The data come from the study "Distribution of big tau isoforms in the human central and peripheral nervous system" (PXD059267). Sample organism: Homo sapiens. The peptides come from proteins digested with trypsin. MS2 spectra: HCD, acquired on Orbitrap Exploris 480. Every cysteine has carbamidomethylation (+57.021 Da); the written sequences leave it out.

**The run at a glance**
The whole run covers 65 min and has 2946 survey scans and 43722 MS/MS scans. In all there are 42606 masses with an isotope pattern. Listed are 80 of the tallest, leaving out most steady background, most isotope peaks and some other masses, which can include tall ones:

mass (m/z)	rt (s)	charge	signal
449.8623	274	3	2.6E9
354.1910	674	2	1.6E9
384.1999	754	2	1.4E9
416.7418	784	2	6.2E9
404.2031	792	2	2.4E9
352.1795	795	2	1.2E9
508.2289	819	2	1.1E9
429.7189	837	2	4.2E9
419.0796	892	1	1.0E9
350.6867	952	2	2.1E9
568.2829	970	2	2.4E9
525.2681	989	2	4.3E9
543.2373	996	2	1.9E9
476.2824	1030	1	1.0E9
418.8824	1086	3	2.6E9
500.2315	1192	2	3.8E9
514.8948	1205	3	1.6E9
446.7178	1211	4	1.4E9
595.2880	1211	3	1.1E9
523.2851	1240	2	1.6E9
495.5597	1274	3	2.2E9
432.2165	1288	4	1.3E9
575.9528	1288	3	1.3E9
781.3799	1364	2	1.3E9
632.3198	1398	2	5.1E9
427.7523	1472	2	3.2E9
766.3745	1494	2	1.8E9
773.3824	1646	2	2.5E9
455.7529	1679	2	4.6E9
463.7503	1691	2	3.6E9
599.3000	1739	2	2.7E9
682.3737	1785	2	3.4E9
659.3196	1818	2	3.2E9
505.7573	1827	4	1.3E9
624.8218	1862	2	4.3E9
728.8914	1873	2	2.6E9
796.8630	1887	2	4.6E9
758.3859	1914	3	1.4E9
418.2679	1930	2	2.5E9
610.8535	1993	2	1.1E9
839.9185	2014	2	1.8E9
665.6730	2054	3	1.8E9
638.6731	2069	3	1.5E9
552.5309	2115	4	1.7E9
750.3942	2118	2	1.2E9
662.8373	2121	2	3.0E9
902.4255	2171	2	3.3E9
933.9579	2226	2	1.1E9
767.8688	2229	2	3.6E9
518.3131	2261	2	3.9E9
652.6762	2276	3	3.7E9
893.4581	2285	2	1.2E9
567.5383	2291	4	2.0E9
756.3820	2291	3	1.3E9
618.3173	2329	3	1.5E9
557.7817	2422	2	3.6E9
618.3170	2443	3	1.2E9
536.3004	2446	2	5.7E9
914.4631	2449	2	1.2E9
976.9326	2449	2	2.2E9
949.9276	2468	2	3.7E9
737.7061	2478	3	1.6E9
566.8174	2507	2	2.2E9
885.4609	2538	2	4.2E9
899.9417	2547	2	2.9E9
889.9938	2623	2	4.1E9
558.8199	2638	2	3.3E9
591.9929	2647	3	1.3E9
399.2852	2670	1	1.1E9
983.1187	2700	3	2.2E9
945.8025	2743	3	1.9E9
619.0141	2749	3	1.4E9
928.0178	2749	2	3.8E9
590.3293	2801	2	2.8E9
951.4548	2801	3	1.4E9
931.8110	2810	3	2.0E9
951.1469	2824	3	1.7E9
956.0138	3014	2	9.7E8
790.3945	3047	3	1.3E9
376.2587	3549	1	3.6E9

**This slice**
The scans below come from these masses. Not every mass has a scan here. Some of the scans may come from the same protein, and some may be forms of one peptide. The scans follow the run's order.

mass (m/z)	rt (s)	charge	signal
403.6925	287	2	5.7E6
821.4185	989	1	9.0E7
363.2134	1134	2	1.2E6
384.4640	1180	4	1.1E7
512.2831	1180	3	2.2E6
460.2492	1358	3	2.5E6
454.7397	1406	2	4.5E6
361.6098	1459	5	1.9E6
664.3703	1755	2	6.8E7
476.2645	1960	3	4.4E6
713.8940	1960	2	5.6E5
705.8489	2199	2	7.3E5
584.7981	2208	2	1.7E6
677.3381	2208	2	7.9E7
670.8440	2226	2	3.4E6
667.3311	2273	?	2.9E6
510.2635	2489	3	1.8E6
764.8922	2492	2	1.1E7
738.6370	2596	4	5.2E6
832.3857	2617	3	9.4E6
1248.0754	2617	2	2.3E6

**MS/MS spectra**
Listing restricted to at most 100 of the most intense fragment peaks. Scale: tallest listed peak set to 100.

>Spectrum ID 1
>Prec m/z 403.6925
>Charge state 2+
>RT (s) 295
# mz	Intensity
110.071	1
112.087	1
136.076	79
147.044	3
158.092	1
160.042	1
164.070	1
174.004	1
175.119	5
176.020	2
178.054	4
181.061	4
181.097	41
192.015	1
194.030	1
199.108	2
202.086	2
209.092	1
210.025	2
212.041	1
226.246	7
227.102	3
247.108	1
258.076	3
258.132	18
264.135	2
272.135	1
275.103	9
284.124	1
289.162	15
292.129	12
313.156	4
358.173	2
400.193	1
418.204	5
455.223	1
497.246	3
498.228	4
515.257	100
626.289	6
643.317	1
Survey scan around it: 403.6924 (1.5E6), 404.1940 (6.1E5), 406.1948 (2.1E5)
Marked peaks: 175.119 (y(1)); 289.162 (y(3)); 418.204 (y(4)); 515.257 (y(5)); 258.132 (y(5)^2); 643.317 (y(6)); 292.129 (b(2)); 158.092 (y(1)-NH3); 272.135 (y(3)-NH3); 400.193 (y(4)-H2O); 497.246 (y(5)-H2O); 498.228 (y(5)-NH3); 626.289 (y(6)-NH3); 313.156 (y(6)-H2O^2); 275.103 (b(2)-NH3); 264.135 (a(2)); 199.108 (int. PE-CO); 209.092 (int. PE-H2O); 227.102 (int. PE); 284.124 (int. PEG); 112.087 (Imm-R-NH3); 136.076 (Imm-Y)
Ranked matches: {"YQPEGGR": 0.99}

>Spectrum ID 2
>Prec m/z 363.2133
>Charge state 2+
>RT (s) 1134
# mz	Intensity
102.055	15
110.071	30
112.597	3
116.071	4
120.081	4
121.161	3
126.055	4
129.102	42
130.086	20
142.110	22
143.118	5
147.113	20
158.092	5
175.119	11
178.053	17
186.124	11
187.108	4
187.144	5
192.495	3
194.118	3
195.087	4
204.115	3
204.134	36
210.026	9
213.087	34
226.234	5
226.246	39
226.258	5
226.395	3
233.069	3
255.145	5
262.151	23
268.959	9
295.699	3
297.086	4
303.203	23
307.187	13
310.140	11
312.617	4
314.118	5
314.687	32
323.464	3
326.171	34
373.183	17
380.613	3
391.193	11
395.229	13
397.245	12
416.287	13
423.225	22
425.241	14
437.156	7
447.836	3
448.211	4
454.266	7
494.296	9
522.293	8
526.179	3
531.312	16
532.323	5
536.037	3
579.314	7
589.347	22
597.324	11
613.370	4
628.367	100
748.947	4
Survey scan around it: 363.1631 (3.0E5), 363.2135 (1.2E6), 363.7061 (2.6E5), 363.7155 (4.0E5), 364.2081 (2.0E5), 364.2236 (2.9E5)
Marked peaks: 147.113 (y(1)); 204.134 (y(2)); 303.203 (y(3)); 416.287 (y(4)); 531.312 (y(5)); 628.367 (y(6)); 314.687 (y(6)^2); 310.140 (b(3)); 423.225 (b(4)); 522.293 (b(5)); 579.314 (b(6)); 129.102 (y(1)-H2O); 130.086 (y(1)-NH3); 186.124 (y(2)-H2O); 187.108 (y(2)-NH3); 395.229 (a(4)); 494.296 (a(5)); 326.171 (int. PDI); 425.241 (int. PDIV)
Ranked matches: {"PPDIVGK": 0.99}

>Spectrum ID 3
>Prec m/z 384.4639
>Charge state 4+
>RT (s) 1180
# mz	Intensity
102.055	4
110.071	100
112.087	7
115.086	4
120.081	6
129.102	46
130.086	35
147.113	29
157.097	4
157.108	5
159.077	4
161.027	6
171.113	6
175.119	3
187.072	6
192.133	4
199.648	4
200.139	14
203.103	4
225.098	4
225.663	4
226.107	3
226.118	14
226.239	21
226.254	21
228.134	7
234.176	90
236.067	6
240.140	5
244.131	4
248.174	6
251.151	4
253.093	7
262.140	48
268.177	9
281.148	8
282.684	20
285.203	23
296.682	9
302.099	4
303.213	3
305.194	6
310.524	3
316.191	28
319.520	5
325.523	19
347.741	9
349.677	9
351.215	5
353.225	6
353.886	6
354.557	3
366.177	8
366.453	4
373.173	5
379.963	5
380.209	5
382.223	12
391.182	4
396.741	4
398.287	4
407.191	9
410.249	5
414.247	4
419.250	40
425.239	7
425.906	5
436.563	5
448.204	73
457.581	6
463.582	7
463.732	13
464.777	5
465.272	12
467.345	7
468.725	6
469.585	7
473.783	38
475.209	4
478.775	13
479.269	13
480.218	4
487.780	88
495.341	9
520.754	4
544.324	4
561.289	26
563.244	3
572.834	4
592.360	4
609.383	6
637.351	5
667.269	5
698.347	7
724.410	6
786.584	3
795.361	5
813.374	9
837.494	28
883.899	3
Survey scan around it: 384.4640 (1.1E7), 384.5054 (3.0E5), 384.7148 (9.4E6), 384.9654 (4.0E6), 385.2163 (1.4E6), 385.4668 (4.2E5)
Marked peaks: 147.113 (y(1)); 262.140 (y(2)); 391.182 (y(3)); 448.204 (y(4)); 561.289 (y(5)); 281.148 (y(5)^2); 698.347 (y(6)); 349.677 (y(6)^2); 813.374 (y(7)); 407.191 (y(7)^2); 463.732 (y(8)^2); 520.754 (y(9)^2); 285.203 (b(2)); 495.341 (b(4)); 248.174 (b(4)^2); 609.383 (b(5)); 305.194 (b(5)^2); 837.494 (b(7)); 419.250 (b(7)^2); 487.780 (b(8)^2); 325.523 (b(8)^3); 544.324 (b(9)^2); 572.834 (b(10)^2); 382.223 (b(10)^3); 637.351 (b(11)^2); 425.239 (b(11)^3); 463.582 (b(12)^3); 129.102 (y(1)-H2O); 130.086 (y(1)-NH3); 244.131 (y(2)-H2O); 373.173 (y(3)-H2O); 795.361 (y(7)-H2O); 268.177 (b(2)-NH3); 592.360 (b(5)-NH3); 296.682 (b(5)-NH3^2); 353.225 (b(6)-NH3^2); 410.249 (b(7)-H2O^2); 478.775 (b(8)-H2O^2); 479.269 (b(8)-NH3^2); 467.345 (a(4)); 379.963 (prec-H2O^4); 380.209 (prec-NH3^4); 159.077 (int. GE-CO); 171.113 (int. LG); 187.072 (int. GE); 200.139 (int. LN-CO); 225.098 (int. DH-CO); 228.134 (int. LN); 251.151 (int. HL); 253.093 (int. DH); 302.099 (int. GED); 366.177 (int. IDH); 480.218 (int. NIDH); 102.055 (Imm-E); 110.071 (Imm-H); 112.087 (Imm-R-NH3)
Ranked matches: {"RKPLNIDHLGEDK": 0.99}

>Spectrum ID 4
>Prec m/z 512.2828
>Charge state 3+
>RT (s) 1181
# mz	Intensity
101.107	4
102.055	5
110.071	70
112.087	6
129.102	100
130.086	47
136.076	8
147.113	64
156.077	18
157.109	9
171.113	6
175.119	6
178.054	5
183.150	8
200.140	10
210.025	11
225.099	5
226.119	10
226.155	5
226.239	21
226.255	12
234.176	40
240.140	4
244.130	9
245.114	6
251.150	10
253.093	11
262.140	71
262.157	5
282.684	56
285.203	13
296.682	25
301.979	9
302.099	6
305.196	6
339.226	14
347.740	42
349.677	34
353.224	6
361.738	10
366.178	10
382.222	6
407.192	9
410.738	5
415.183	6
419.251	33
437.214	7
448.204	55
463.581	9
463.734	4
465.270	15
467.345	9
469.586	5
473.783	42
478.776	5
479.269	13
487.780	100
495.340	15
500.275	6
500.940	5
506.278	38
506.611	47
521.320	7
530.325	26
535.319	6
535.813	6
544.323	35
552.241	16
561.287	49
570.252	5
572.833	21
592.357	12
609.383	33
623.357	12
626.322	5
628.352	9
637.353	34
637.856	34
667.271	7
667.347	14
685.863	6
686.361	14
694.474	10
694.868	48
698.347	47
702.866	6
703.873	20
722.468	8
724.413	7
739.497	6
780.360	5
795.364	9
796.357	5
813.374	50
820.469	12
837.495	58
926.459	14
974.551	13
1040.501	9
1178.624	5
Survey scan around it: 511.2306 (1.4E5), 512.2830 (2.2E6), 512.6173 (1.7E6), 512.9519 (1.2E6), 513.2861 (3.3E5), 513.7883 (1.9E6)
The same neutral mass as scan 3, in a different charge state and at about the same time. The peaks in common include scan 3's y(2), y(4), y(5), y(6), y(6)^2, y(7), y(7)^2 and y(8)^2.
Marked peaks: 147.113 (y(1)); 262.140 (y(2)); 448.204 (y(4)); 561.287 (y(5)); 698.347 (y(6)); 349.677 (y(6)^2); 813.374 (y(7)); 407.192 (y(7)^2); 926.459 (y(8)); 463.734 (y(8)^2); 1040.501 (y(9)); 285.203 (b(2)); 495.340 (b(4)); 609.383 (b(5)); 305.196 (b(5)^2); 722.468 (b(6)); 361.738 (b(6)^2); 837.495 (b(7)); 419.251 (b(7)^2); 974.551 (b(8)); 487.780 (b(8)^2); 544.323 (b(9)^2); 572.833 (b(10)^2); 637.353 (b(11)^2); 694.868 (b(12)^2); 129.102 (y(1)-H2O); 130.086 (y(1)-NH3); 244.130 (y(2)-H2O); 245.114 (y(2)-NH3); 795.364 (y(7)-H2O); 592.357 (b(5)-NH3); 296.682 (b(5)-NH3^2); 353.224 (b(6)-NH3^2); 820.469 (b(7)-NH3); 410.738 (b(7)-NH3^2); 478.776 (b(8)-H2O^2); 479.269 (b(8)-NH3^2); 535.319 (b(9)-H2O^2); 535.813 (b(9)-NH3^2); 628.352 (b(11)-H2O^2); 685.863 (b(12)-H2O^2); 686.361 (b(12)-NH3^2); 467.345 (a(4)); 694.474 (a(6)); 506.278 (prec-H2O^3); 506.611 (prec-NH3^3); 171.113 (int. LG); 225.099 (int. DH-CO); 226.155 (int. KP); 251.150 (int. HL); 253.093 (int. DH); 302.099 (int. GED); 366.178 (int. IDH); 415.183 (int. LGED); 437.214 (int. HLGE); 101.107 (Imm-K); 102.055 (Imm-E); 110.071 (Imm-H); 112.087 (Imm-R-NH3); 637.856 (b(11)^2 iso1)
Ranked matches: {"RKPLNIDHLGEDK": 0.99}

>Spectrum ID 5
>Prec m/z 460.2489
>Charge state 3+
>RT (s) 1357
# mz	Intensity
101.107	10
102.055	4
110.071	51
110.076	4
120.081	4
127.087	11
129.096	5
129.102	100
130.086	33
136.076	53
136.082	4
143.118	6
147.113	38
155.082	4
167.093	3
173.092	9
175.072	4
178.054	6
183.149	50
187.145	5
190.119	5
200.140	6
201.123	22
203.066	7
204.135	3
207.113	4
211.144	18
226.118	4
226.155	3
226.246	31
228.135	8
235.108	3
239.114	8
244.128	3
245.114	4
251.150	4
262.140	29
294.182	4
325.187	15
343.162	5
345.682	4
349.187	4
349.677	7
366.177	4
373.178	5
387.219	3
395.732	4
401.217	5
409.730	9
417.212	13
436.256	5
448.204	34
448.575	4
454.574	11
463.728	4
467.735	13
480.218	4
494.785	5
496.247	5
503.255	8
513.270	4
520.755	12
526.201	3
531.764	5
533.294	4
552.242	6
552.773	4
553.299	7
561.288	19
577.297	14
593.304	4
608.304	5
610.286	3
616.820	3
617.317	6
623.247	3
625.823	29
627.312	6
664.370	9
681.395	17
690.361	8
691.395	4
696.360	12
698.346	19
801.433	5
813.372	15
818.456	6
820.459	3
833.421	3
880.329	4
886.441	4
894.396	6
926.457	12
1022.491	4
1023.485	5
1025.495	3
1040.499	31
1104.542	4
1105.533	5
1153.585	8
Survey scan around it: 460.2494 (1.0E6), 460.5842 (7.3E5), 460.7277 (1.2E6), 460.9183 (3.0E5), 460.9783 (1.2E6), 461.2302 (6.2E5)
Against scan 3, the neutral mass is about 156.10 Da lighter. The peaks in common include scan 3's y(2), y(4), y(5), y(6), y(6)^2, y(7), y(8)^2 and y(9)^2. Shifted by that mass, divided by the ion's charge: that scan's b(7) to 681.395 (b(6) here), b(8)^2 to 409.730 (b(7)^2 here), b(10)^2 to 494.785 (b(9)^2 here).
Marked peaks: 147.113 (y(1)); 262.140 (y(2)); 448.204 (y(4)); 561.288 (y(5)); 698.346 (y(6)); 349.677 (y(6)^2); 813.372 (y(7)); 926.457 (y(8)); 463.728 (y(8)^2); 1040.499 (y(9)); 520.755 (y(9)^2); 1153.585 (y(10)); 577.297 (y(10)^2); 625.823 (y(11)^2); 226.155 (b(2)); 681.395 (b(6)); 818.456 (b(7)); 409.730 (b(7)^2); 494.785 (b(9)^2); 616.820 (b(11)^2); 129.102 (y(1)-H2O); 130.086 (y(1)-NH3); 244.128 (y(2)-H2O); 245.114 (y(2)-NH3); 1022.491 (y(9)-H2O); 436.256 (b(4)-NH3); 664.370 (b(6)-NH3); 801.433 (b(7)-NH3); 401.217 (b(7)-NH3^2); 608.304 (b(11)-NH3^2); 101.107 (a(1)); 454.574 (prec-NH3^3); 183.149 (int. PL-CO); 200.140 (int. LN-CO); 211.144 (int. PL); 228.135 (int. LN); 251.150 (int. HL); 325.187 (int. PLN); 343.162 (int. NID); 366.177 (int. IDH); 480.218 (int. NIDH); 553.299 (int. PLNID); 690.361 (int. PLNIDH); 102.055 (Imm-E); 110.071 (Imm-H)
Ranked matches: {"KPLNIDHLGEDK": 0.99}

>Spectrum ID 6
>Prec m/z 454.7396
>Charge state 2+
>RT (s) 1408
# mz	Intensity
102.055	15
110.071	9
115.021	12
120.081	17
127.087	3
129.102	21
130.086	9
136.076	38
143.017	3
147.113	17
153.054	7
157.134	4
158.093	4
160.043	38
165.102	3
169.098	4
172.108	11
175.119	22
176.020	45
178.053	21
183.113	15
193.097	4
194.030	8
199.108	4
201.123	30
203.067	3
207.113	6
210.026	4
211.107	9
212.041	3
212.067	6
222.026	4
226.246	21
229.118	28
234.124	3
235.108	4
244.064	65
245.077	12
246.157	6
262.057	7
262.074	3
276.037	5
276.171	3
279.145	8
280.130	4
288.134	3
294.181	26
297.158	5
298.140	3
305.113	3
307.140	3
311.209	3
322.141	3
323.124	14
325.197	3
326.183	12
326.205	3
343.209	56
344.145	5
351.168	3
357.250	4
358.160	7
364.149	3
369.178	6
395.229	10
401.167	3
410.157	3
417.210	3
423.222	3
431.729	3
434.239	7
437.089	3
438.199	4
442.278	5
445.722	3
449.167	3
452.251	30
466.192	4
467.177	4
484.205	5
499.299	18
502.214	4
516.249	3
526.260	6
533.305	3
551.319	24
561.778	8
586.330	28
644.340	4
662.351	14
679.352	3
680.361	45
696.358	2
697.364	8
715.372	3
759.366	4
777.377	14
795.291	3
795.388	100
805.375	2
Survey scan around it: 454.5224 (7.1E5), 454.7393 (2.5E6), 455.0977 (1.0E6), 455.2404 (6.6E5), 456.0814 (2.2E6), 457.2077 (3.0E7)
Marked peaks: 147.113 (y(1)); 294.181 (y(2)); 395.229 (y(3)); 452.251 (y(4)); 551.319 (y(5)); 680.361 (y(6)); 795.388 (y(7)); 229.118 (b(2)); 358.160 (b(3)); 129.102 (y(1)-H2O); 130.086 (y(1)-NH3); 276.171 (y(2)-H2O); 434.239 (y(4)-H2O); 533.305 (y(5)-H2O); 662.351 (y(6)-H2O); 777.377 (y(7)-H2O); 211.107 (b(2)-H2O); 201.123 (a(2)); 344.145 (int. DEV); 401.167 (int. DEVG); 102.055 (Imm-E); 120.081 (Imm-F)
Ranked matches: {"IDEVGTFK": 0.99}

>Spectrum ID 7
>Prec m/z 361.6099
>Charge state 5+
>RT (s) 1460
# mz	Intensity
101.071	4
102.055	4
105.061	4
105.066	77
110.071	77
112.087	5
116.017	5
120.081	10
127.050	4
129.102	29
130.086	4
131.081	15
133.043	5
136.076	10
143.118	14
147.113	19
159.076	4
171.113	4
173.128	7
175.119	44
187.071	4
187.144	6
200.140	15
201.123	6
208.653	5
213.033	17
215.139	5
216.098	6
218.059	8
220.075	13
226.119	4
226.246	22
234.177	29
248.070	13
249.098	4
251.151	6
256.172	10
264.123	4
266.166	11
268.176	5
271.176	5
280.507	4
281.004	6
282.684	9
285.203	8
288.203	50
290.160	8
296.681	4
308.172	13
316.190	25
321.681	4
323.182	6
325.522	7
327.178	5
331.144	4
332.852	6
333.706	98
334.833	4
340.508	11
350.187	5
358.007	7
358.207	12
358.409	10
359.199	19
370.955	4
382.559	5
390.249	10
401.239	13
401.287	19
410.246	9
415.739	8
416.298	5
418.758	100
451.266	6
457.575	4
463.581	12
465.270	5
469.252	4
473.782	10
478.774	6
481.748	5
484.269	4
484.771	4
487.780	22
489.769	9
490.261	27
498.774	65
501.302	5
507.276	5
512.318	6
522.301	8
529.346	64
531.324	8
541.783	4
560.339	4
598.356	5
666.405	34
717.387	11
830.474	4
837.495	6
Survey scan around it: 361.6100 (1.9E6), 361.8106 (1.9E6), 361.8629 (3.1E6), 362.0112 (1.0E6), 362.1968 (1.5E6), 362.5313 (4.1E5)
Compared with scan 4, the neutral mass is about 269.19 Da heavier. Recurring here: scan 4's b(2), b(7) and b(8)^2. Shifted by that mass, divided by the ion's charge: scan 4's y(1) to 416.298 (y(3) here), y(2) to 531.324 (y(4) here), y(4) to 717.387 (y(6) here), y(5) to 830.474 (y(7) here), y(6)^2 to 484.269 (y(8)^2 here).
Marked peaks: 175.119 (y(1)); 288.203 (y(2)); 416.298 (y(3)); 208.653 (y(3)^2); 531.324 (y(4)); 266.166 (y(4)^2); 717.387 (y(6)); 359.199 (y(6)^2); 830.474 (y(7)); 415.739 (y(7)^2); 484.269 (y(8)^2); 323.182 (y(8)^3); 541.783 (y(9)^2); 507.276 (y(13)^3); 285.203 (b(2)); 837.495 (b(7)); 487.780 (b(8)^2); 325.522 (b(8)^3); 463.581 (b(12)^3); 271.176 (y(2)-NH3); 200.140 (y(3)-NH3^2); 321.681 (y(5)-H2O^2); 268.176 (b(2)-NH3); 296.681 (b(5)-NH3^2); 410.246 (b(7)-H2O^2); 478.774 (b(8)-H2O^2); 358.007 (prec-H2O^5); 358.207 (prec-NH3^5); 308.172 (int. HLG); 102.055 (Imm-E); 110.071 (Imm-H); 112.087 (Imm-R-NH3); 358.409 (prec-NH3^5 iso1); 484.771 (y(8)^2 iso1)
Ranked matches: {"RKPLNIDHLGEDKLR": 0.98}

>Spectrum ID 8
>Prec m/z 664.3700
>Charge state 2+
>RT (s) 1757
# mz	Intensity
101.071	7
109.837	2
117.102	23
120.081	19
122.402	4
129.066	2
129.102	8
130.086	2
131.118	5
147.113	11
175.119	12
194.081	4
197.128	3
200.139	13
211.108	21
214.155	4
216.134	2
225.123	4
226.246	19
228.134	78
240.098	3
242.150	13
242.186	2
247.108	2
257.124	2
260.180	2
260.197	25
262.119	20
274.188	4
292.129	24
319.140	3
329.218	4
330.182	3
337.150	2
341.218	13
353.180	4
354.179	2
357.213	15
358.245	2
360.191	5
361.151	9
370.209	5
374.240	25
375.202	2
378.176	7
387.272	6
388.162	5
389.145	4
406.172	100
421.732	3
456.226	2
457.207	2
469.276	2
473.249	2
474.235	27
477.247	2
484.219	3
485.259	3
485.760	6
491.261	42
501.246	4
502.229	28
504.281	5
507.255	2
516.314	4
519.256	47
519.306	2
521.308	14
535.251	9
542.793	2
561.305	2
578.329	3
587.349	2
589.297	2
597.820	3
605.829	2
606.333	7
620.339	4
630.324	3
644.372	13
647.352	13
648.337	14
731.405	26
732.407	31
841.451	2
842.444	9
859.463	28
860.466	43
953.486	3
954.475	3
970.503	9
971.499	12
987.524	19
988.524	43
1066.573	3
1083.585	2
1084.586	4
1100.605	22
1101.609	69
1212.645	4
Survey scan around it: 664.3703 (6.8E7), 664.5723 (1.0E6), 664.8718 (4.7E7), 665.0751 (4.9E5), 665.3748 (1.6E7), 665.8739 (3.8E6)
Marked peaks: 175.119 (y(1)); 274.188 (y(2)); 387.272 (y(3)); 516.314 (y(4)); 587.349 (y(5)); 644.372 (y(6)); 731.405 (y(7)); 859.463 (y(8)); 987.524 (y(9)); 1100.605 (y(10)); 228.134 (b(2)); 341.218 (b(3)); 469.276 (b(4)); 841.451 (y(8)-H2O); 842.444 (y(8)-NH3); 970.503 (y(9)-NH3); 485.259 (y(9)-H2O^2); 1083.585 (y(10)-NH3); 605.829 (y(11)-H2O^2); 211.108 (b(2)-NH3); 200.139 (a(2)); 370.209 (int. QLQ); 101.071 (Imm-Q)
Ranked matches: {"VQLQQSGAELVR": 0.99}

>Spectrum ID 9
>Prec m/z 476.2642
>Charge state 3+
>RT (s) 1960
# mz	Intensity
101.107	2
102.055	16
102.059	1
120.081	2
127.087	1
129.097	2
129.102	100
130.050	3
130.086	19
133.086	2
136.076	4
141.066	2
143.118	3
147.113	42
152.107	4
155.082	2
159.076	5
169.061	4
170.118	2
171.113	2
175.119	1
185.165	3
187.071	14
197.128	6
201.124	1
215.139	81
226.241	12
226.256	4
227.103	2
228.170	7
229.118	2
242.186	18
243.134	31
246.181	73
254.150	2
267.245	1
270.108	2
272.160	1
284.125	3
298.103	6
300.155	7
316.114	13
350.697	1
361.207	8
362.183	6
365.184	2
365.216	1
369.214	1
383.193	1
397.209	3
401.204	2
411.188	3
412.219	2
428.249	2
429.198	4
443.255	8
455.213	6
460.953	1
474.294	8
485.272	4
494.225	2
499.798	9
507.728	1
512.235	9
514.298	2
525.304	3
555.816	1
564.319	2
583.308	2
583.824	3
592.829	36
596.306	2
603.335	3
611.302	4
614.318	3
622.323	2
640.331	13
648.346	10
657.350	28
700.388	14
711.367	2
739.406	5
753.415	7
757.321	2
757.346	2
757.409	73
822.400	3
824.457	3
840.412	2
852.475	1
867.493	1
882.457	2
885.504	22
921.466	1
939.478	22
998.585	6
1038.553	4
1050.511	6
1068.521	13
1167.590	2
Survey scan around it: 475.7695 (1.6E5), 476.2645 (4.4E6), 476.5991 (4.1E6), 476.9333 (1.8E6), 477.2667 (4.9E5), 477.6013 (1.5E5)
Marked peaks: 147.113 (y(1)); 246.181 (y(2)); 361.207 (y(3)); 474.294 (y(4)); 603.335 (y(5)); 700.388 (y(6)); 350.697 (y(6)^2); 757.409 (y(7)); 885.504 (y(8)); 443.255 (y(8)^2); 998.585 (y(9)); 499.798 (y(9)^2); 564.319 (y(10)^2); 592.829 (y(11)^2); 657.350 (y(12)^2); 243.134 (b(2)); 300.155 (b(3)); 429.198 (b(4)); 824.457 (b(8)); 129.102 (y(1)-H2O); 130.086 (y(1)-NH3); 228.170 (y(2)-H2O); 867.493 (y(8)-H2O); 583.824 (y(11)-H2O^2); 648.346 (y(12)-H2O^2); 411.188 (b(4)-H2O); 215.139 (a(2)); 272.160 (a(3)); 401.204 (a(4)); 127.087 (int. GP-CO); 155.082 (int. GP); 159.076 (int. EG-CO); 169.061 (int. EG-H2O); 187.071 (int. EG); 201.124 (int. LD-CO); 227.103 (int. PE); 229.118 (int. LD); 242.186 (int. LK); 284.125 (int. GPE); 298.103 (int. EGE-H2O); 316.114 (int. EGE); 397.209 (int. GPEL); 412.219 (int. KGPE); 428.249 (int. GELK); 455.213 (int. PELD); 101.107 (Imm-K); 102.055 (Imm-E)
Ranked matches: {"LEGELKGPELDVK": 0.99}

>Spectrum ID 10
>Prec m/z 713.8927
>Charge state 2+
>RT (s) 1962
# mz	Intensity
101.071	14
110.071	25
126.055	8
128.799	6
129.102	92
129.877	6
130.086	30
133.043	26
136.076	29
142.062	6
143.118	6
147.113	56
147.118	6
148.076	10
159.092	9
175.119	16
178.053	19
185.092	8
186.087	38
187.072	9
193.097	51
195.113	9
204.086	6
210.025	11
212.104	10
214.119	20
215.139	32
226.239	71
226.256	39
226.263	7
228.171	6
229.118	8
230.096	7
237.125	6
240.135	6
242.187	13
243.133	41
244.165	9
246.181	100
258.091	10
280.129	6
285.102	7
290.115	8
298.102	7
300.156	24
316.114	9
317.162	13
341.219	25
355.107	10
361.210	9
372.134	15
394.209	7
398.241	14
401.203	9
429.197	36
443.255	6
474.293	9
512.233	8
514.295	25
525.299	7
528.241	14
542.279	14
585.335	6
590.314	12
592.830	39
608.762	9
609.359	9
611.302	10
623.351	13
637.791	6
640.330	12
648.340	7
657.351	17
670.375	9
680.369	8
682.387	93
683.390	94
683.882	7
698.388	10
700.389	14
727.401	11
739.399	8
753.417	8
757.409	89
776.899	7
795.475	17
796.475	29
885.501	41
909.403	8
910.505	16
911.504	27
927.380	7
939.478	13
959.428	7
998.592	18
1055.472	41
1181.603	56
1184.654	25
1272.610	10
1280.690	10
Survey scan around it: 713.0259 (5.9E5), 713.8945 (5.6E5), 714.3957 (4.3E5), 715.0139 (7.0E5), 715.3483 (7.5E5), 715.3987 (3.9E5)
The same neutral mass as scan 9, in a different charge state and at about the same time. Shared peaks include that scan's y(4), y(6), y(7), y(8), y(8)^2, y(9), y(11)^2 and y(12)^2.
Marked peaks: 147.113 (y(1)); 246.181 (y(2)); 361.210 (y(3)); 474.293 (y(4)); 700.389 (y(6)); 757.409 (y(7)); 885.501 (y(8)); 443.255 (y(8)^2); 998.592 (y(9)); 1184.654 (y(11)); 592.830 (y(11)^2); 657.351 (y(12)^2); 243.133 (b(2)); 300.156 (b(3)); 429.197 (b(4)); 542.279 (b(5)); 670.375 (b(6)); 727.401 (b(7)); 1181.603 (b(11)); 129.102 (y(1)-H2O); 130.086 (y(1)-NH3); 228.171 (y(2)-H2O); 739.399 (y(7)-H2O); 648.340 (y(12)-H2O^2); 215.139 (a(2)); 401.203 (a(4)); 187.072 (int. EG); 229.118 (int. LD); 242.187 (int. LK); 298.102 (int. EGE-H2O); 316.114 (int. EGE)
Ranked matches: {"LEGELKGPELDVK": 0.99}

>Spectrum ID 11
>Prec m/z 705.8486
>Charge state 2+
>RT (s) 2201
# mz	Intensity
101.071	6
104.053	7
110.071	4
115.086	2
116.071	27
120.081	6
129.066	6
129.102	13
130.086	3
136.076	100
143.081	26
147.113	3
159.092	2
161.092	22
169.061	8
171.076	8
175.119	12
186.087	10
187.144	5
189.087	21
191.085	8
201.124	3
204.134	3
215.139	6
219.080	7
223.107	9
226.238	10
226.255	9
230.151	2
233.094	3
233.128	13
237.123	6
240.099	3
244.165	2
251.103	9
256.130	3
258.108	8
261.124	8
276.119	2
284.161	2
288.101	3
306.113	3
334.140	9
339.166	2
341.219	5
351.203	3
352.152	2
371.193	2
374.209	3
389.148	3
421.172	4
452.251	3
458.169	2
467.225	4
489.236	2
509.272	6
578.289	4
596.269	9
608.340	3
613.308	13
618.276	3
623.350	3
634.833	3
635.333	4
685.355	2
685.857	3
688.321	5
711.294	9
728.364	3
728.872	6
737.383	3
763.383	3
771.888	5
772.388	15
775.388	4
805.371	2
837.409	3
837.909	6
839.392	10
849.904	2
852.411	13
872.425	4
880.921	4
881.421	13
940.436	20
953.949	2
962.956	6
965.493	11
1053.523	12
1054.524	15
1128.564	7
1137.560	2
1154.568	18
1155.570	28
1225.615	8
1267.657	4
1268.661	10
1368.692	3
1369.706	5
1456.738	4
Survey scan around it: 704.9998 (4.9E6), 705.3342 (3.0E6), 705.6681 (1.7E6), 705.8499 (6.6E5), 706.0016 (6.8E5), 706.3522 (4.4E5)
Marked peaks: none
Ranked matches: no confident match

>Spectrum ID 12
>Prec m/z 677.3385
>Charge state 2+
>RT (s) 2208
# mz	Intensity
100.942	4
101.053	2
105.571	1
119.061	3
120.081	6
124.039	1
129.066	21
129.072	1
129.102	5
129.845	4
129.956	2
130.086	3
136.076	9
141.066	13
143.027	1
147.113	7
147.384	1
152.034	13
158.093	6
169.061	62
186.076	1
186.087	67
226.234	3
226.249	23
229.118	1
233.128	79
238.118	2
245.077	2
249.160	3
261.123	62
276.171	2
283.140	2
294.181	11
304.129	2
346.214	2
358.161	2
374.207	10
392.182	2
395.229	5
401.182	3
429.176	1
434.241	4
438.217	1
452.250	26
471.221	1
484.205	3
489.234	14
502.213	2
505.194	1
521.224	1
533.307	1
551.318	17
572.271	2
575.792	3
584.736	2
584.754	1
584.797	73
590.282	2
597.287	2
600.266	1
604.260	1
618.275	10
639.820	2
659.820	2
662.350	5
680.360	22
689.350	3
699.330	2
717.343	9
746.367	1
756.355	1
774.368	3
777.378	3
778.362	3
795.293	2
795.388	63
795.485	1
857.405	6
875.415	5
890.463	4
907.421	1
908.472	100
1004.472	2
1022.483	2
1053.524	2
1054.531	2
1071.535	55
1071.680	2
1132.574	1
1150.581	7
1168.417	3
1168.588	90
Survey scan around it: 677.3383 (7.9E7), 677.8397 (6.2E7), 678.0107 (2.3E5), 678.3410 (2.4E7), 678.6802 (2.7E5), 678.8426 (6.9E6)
Against scan 6, this peptide measures about 445.20 Da heavier. Recurring here: scan 6's y(1), y(2), y(3), y(4), y(5), y(6) and y(7).
Marked peaks: 147.113 (y(1)); 294.181 (y(2)); 395.229 (y(3)); 452.250 (y(4)); 551.318 (y(5)); 680.360 (y(6)); 795.388 (y(7)); 908.472 (y(8)); 1071.535 (y(9)); 1168.588 (y(10)); 584.797 (y(10)^2); 186.087 (b(2)); 283.140 (b(3)); 129.102 (y(1)-H2O); 130.086 (y(1)-NH3); 276.171 (y(2)-H2O); 434.241 (y(4)-H2O); 533.307 (y(5)-H2O); 662.350 (y(6)-H2O); 777.378 (y(7)-H2O); 778.362 (y(7)-NH3); 890.463 (y(8)-H2O); 1053.524 (y(9)-H2O); 1150.581 (y(10)-H2O); 575.792 (y(10)-H2O^2); 639.820 (y(11)-H2O^2); 169.061 (b(2)-NH3); 429.176 (b(4)-NH3); 158.093 (a(2)); 229.118 (int. ID); 233.128 (int. PY-CO); 245.077 (int. DE); 261.123 (int. PY); 358.161 (int. IDE); 374.207 (int. PYI); 392.182 (int. YID); 489.234 (int. PYID); 521.224 (int. YIDE); 618.275 (int. PYIDE); 717.343 (int. PYIDEV); 120.081 (Imm-F); 136.076 (Imm-Y); 1054.531 (y(9)-H2O iso1)
Ranked matches: {"GQPYIDEVGTFK": 0.99}

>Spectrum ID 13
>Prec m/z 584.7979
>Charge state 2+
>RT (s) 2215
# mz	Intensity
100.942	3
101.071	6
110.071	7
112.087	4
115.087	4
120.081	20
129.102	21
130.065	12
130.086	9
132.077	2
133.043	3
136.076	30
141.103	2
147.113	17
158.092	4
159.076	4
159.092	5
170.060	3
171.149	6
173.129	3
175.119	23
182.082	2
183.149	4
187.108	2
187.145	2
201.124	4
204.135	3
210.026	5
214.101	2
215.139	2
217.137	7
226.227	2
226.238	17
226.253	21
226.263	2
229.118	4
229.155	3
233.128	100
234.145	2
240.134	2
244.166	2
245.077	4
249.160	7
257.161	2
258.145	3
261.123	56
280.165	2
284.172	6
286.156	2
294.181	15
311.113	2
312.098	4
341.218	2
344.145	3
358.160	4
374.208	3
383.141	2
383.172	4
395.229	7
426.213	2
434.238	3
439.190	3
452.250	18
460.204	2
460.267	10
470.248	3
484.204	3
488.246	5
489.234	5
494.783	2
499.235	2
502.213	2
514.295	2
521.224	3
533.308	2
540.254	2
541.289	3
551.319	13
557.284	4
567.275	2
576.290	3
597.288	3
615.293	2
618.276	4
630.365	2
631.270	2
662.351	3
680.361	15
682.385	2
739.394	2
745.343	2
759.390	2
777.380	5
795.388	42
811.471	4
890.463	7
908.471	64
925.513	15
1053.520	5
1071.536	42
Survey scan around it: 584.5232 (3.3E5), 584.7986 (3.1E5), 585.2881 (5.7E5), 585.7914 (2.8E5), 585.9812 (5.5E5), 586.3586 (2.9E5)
Against scan 12, the neutral mass is about 185.08 Da lighter. The two peak together, so the shorter may have broken off the longer in the ion source. Recurring here: scan 12's y(2), y(3), y(4), y(5), y(6), y(7), y(8) and y(9).
Marked peaks: 147.113 (y(1)); 294.181 (y(2)); 395.229 (y(3)); 452.250 (y(4)); 551.319 (y(5)); 680.361 (y(6)); 795.388 (y(7)); 908.471 (y(8)); 1071.536 (y(9)); 261.123 (b(2)); 374.208 (b(3)); 489.234 (b(4)); 618.276 (b(5)); 129.102 (y(1)-H2O); 130.086 (y(1)-NH3); 434.238 (y(4)-H2O); 533.308 (y(5)-H2O); 662.351 (y(6)-H2O); 777.380 (y(7)-H2O); 890.463 (y(8)-H2O); 1053.520 (y(9)-H2O); 233.128 (a(2)); 576.290 (prec-NH3^2); 159.076 (int. GT); 201.124 (int. ID-CO); 229.118 (int. ID); 240.134 (int. VGT-H2O); 245.077 (int. DE); 258.145 (int. VGT); 344.145 (int. DEV); 358.160 (int. IDE); 521.224 (int. YIDE); 120.081 (Imm-F); 136.076 (Imm-Y)
Ranked matches: {"PYIDEVGTFK": 0.99}

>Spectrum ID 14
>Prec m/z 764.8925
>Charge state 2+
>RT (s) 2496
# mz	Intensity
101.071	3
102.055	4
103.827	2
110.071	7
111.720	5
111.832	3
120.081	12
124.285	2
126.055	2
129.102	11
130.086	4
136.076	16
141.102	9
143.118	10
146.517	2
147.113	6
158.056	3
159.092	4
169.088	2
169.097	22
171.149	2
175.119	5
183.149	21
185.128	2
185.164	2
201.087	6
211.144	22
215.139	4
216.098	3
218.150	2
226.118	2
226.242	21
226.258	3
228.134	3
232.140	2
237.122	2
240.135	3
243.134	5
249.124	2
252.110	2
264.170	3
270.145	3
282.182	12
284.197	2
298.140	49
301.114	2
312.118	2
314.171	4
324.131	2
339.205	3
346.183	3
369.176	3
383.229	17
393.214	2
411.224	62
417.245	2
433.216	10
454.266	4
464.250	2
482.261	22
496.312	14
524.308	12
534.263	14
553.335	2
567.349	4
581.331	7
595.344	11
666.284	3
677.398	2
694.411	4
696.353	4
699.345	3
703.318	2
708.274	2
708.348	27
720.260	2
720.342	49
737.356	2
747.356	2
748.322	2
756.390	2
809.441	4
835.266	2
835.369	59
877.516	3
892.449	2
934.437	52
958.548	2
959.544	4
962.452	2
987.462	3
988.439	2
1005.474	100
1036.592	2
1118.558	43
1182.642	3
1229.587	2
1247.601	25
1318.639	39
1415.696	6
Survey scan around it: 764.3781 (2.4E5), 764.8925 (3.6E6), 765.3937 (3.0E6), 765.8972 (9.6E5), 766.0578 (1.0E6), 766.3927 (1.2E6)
Marked peaks: 175.119 (y(1)); 232.140 (y(2)); 346.183 (y(3)); 433.216 (y(4)); 534.263 (y(5)); 720.342 (y(6)); 835.369 (y(7)); 934.437 (y(8)); 1005.474 (y(9)); 1118.558 (y(10)); 1247.601 (y(11)); 1318.639 (y(12)); 1415.696 (y(13)); 708.348 (y(13)^2); 211.144 (b(2)); 282.182 (b(3)); 411.224 (b(4)); 524.308 (b(5)); 595.344 (b(6)); 694.411 (b(7)); 809.441 (b(8)); 703.318 (y(6)-NH3); 987.462 (y(9)-H2O); 988.439 (y(9)-NH3); 1229.587 (y(11)-H2O); 699.345 (y(13)-H2O^2); 264.170 (b(3)-H2O); 393.214 (b(4)-H2O); 183.149 (a(2)); 383.229 (a(4)); 496.312 (a(5)); 567.349 (a(6)); 141.102 (int. PA-CO); 169.097 (int. PA); 185.128 (int. IA); 201.087 (int. AE); 215.139 (int. EI-CO); 243.134 (int. EI); 284.197 (int. IAV); 298.140 (int. PAE); 314.171 (int. AEI); 482.261 (int. PAEIA); 581.331 (int. PAEIAV); 102.055 (Imm-E); 159.092 (Imm-W)
Ranked matches: {"LPAEIAVDWTSNGR": 0.99}

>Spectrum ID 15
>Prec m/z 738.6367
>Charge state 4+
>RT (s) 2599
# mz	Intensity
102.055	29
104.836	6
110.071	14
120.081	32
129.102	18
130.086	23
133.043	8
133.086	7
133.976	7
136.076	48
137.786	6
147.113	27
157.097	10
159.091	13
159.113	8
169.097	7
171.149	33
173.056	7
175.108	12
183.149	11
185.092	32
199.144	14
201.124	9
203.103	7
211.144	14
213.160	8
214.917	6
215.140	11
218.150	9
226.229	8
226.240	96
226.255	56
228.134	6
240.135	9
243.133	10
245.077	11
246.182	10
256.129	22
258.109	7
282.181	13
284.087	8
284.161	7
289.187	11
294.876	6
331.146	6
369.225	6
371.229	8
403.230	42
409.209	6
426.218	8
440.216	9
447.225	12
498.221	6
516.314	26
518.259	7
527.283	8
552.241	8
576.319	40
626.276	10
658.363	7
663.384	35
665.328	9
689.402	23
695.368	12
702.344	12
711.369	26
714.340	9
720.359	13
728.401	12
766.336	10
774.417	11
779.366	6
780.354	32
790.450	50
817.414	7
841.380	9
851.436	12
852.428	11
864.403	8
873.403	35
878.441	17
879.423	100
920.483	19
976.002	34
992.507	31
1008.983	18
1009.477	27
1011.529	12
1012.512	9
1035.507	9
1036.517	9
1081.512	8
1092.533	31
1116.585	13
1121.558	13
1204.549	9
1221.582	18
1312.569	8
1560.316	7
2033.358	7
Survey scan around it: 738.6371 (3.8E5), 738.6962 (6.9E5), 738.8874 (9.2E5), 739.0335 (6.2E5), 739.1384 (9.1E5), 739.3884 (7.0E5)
Marked peaks: 147.113 (y(1)); 218.150 (y(2)); 289.187 (y(3)); 403.230 (y(4)); 516.314 (y(5)); 663.384 (y(6)); 920.483 (y(8)); 1035.507 (y(9)); 518.259 (y(9)^2); 1092.533 (y(10)); 1221.582 (y(11)); 129.102 (y(1)-H2O); 130.086 (y(1)-NH3); 201.124 (y(2)-NH3); 774.417 (y(7)-NH3); 1204.549 (y(11)-NH3); 102.055 (Imm-E); 110.071 (Imm-H); 120.081 (Imm-F); 1036.517 (y(9) iso1)
Ranked matches: {"SRIQVRLGEHNIDVLEGN(+0.98)EQFINAAK": 0.85, "another sequence or form": 0.15}

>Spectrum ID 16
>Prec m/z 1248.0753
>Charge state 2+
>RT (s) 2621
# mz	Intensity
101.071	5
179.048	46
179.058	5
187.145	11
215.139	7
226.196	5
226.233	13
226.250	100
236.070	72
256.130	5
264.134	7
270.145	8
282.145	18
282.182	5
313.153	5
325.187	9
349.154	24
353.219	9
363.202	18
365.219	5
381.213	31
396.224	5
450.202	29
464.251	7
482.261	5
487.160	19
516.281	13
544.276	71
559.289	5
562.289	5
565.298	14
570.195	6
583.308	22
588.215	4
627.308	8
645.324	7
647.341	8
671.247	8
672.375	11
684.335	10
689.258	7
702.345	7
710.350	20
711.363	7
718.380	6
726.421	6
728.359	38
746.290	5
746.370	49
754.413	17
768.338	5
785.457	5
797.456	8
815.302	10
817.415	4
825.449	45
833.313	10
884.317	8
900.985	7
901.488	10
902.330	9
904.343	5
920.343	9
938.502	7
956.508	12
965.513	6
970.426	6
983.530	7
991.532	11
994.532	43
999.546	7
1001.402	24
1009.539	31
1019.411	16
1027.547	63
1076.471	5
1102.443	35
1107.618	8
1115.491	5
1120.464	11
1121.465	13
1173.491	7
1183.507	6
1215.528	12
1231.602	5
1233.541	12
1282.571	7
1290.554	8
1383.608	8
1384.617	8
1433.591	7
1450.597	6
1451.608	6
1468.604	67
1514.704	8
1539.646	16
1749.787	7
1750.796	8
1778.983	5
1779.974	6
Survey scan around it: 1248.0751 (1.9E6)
Marked peaks: 179.048 (y(1)); 236.070 (y(2)); 349.154 (y(3)); 450.202 (y(4)); 1468.604 (y(15)); 1539.646 (y(16)); 1749.787 (y(18)); 583.308 (b(6)); 746.370 (b(7)); 956.508 (b(9)); 1027.547 (b(10)); 1450.597 (y(15)-H2O); 282.145 (b(3)-H2O); 565.298 (b(6)-H2O); 728.359 (b(7)-H2O); 938.502 (b(9)-H2O); 1009.539 (b(10)-H2O); 718.380 (a(7)); 999.546 (a(10)); 282.182 (int. PLA); 381.213 (int. PPSV); 487.160 (int. PGCGD); 544.276 (int. PPSVY); 1451.608 (y(15)-H2O iso1); 1750.796 (y(18) iso1)
Ranked matches: {"TTPPSVYPLAPGCGDTTGSSVTLGC": 0.90}

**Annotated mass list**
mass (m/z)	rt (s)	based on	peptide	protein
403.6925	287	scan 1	YQPEGGR	MPZ
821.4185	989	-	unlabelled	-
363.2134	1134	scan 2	PPDIVGK	MPZ
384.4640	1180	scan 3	RKPLNIDHLGEDK	TNNT3
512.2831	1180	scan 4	RKPLNIDHLGEDK	TNNT3
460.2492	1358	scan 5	KPLNIDHLGEDK	TNNT3
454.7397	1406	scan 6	IDEVGTFK	MPZ
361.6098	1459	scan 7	RKPLNIDHLGEDKLR	TNNT3
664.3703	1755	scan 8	VQLQQSGAELVR	-
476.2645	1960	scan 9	LEGELKGPELDVK	AHNAK
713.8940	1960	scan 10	LEGELKGPELDVK	AHNAK
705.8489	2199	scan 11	unlabelled	-
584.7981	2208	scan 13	PYIDEVGTFK	MPZ
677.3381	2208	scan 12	GQPYIDEVGTFK	MPZ
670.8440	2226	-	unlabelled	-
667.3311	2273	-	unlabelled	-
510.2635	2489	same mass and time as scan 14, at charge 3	LPAEIAVDWTSNGR	-
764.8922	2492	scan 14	LPAEIAVDWTSNGR	-
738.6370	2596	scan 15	SRIQVRLGEHNIDVLEGN(+0.98)EQFINAAK	Trypsin (P00761) of Sus scrofa, a contaminant
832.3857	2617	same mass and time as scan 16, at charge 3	TTPPSVYPLAPGCGDTTGSSVTLGC	-
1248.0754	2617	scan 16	TTPPSVYPLAPGCGDTTGSSVTLGC	-

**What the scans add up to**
- Scans 1, 2, 6, 12 and 13: 5 peptides of Myelin protein P0 (MPZ, P25189). These scans cover residues 68-74, 85-96 and 132-138 of its 248 residues.
- Scans 3, 4, 5 and 7: 3 peptides of Troponin T, fast skeletal muscle (TNNT3, P45378). These scans cover residues 194-208 of its 269 residues.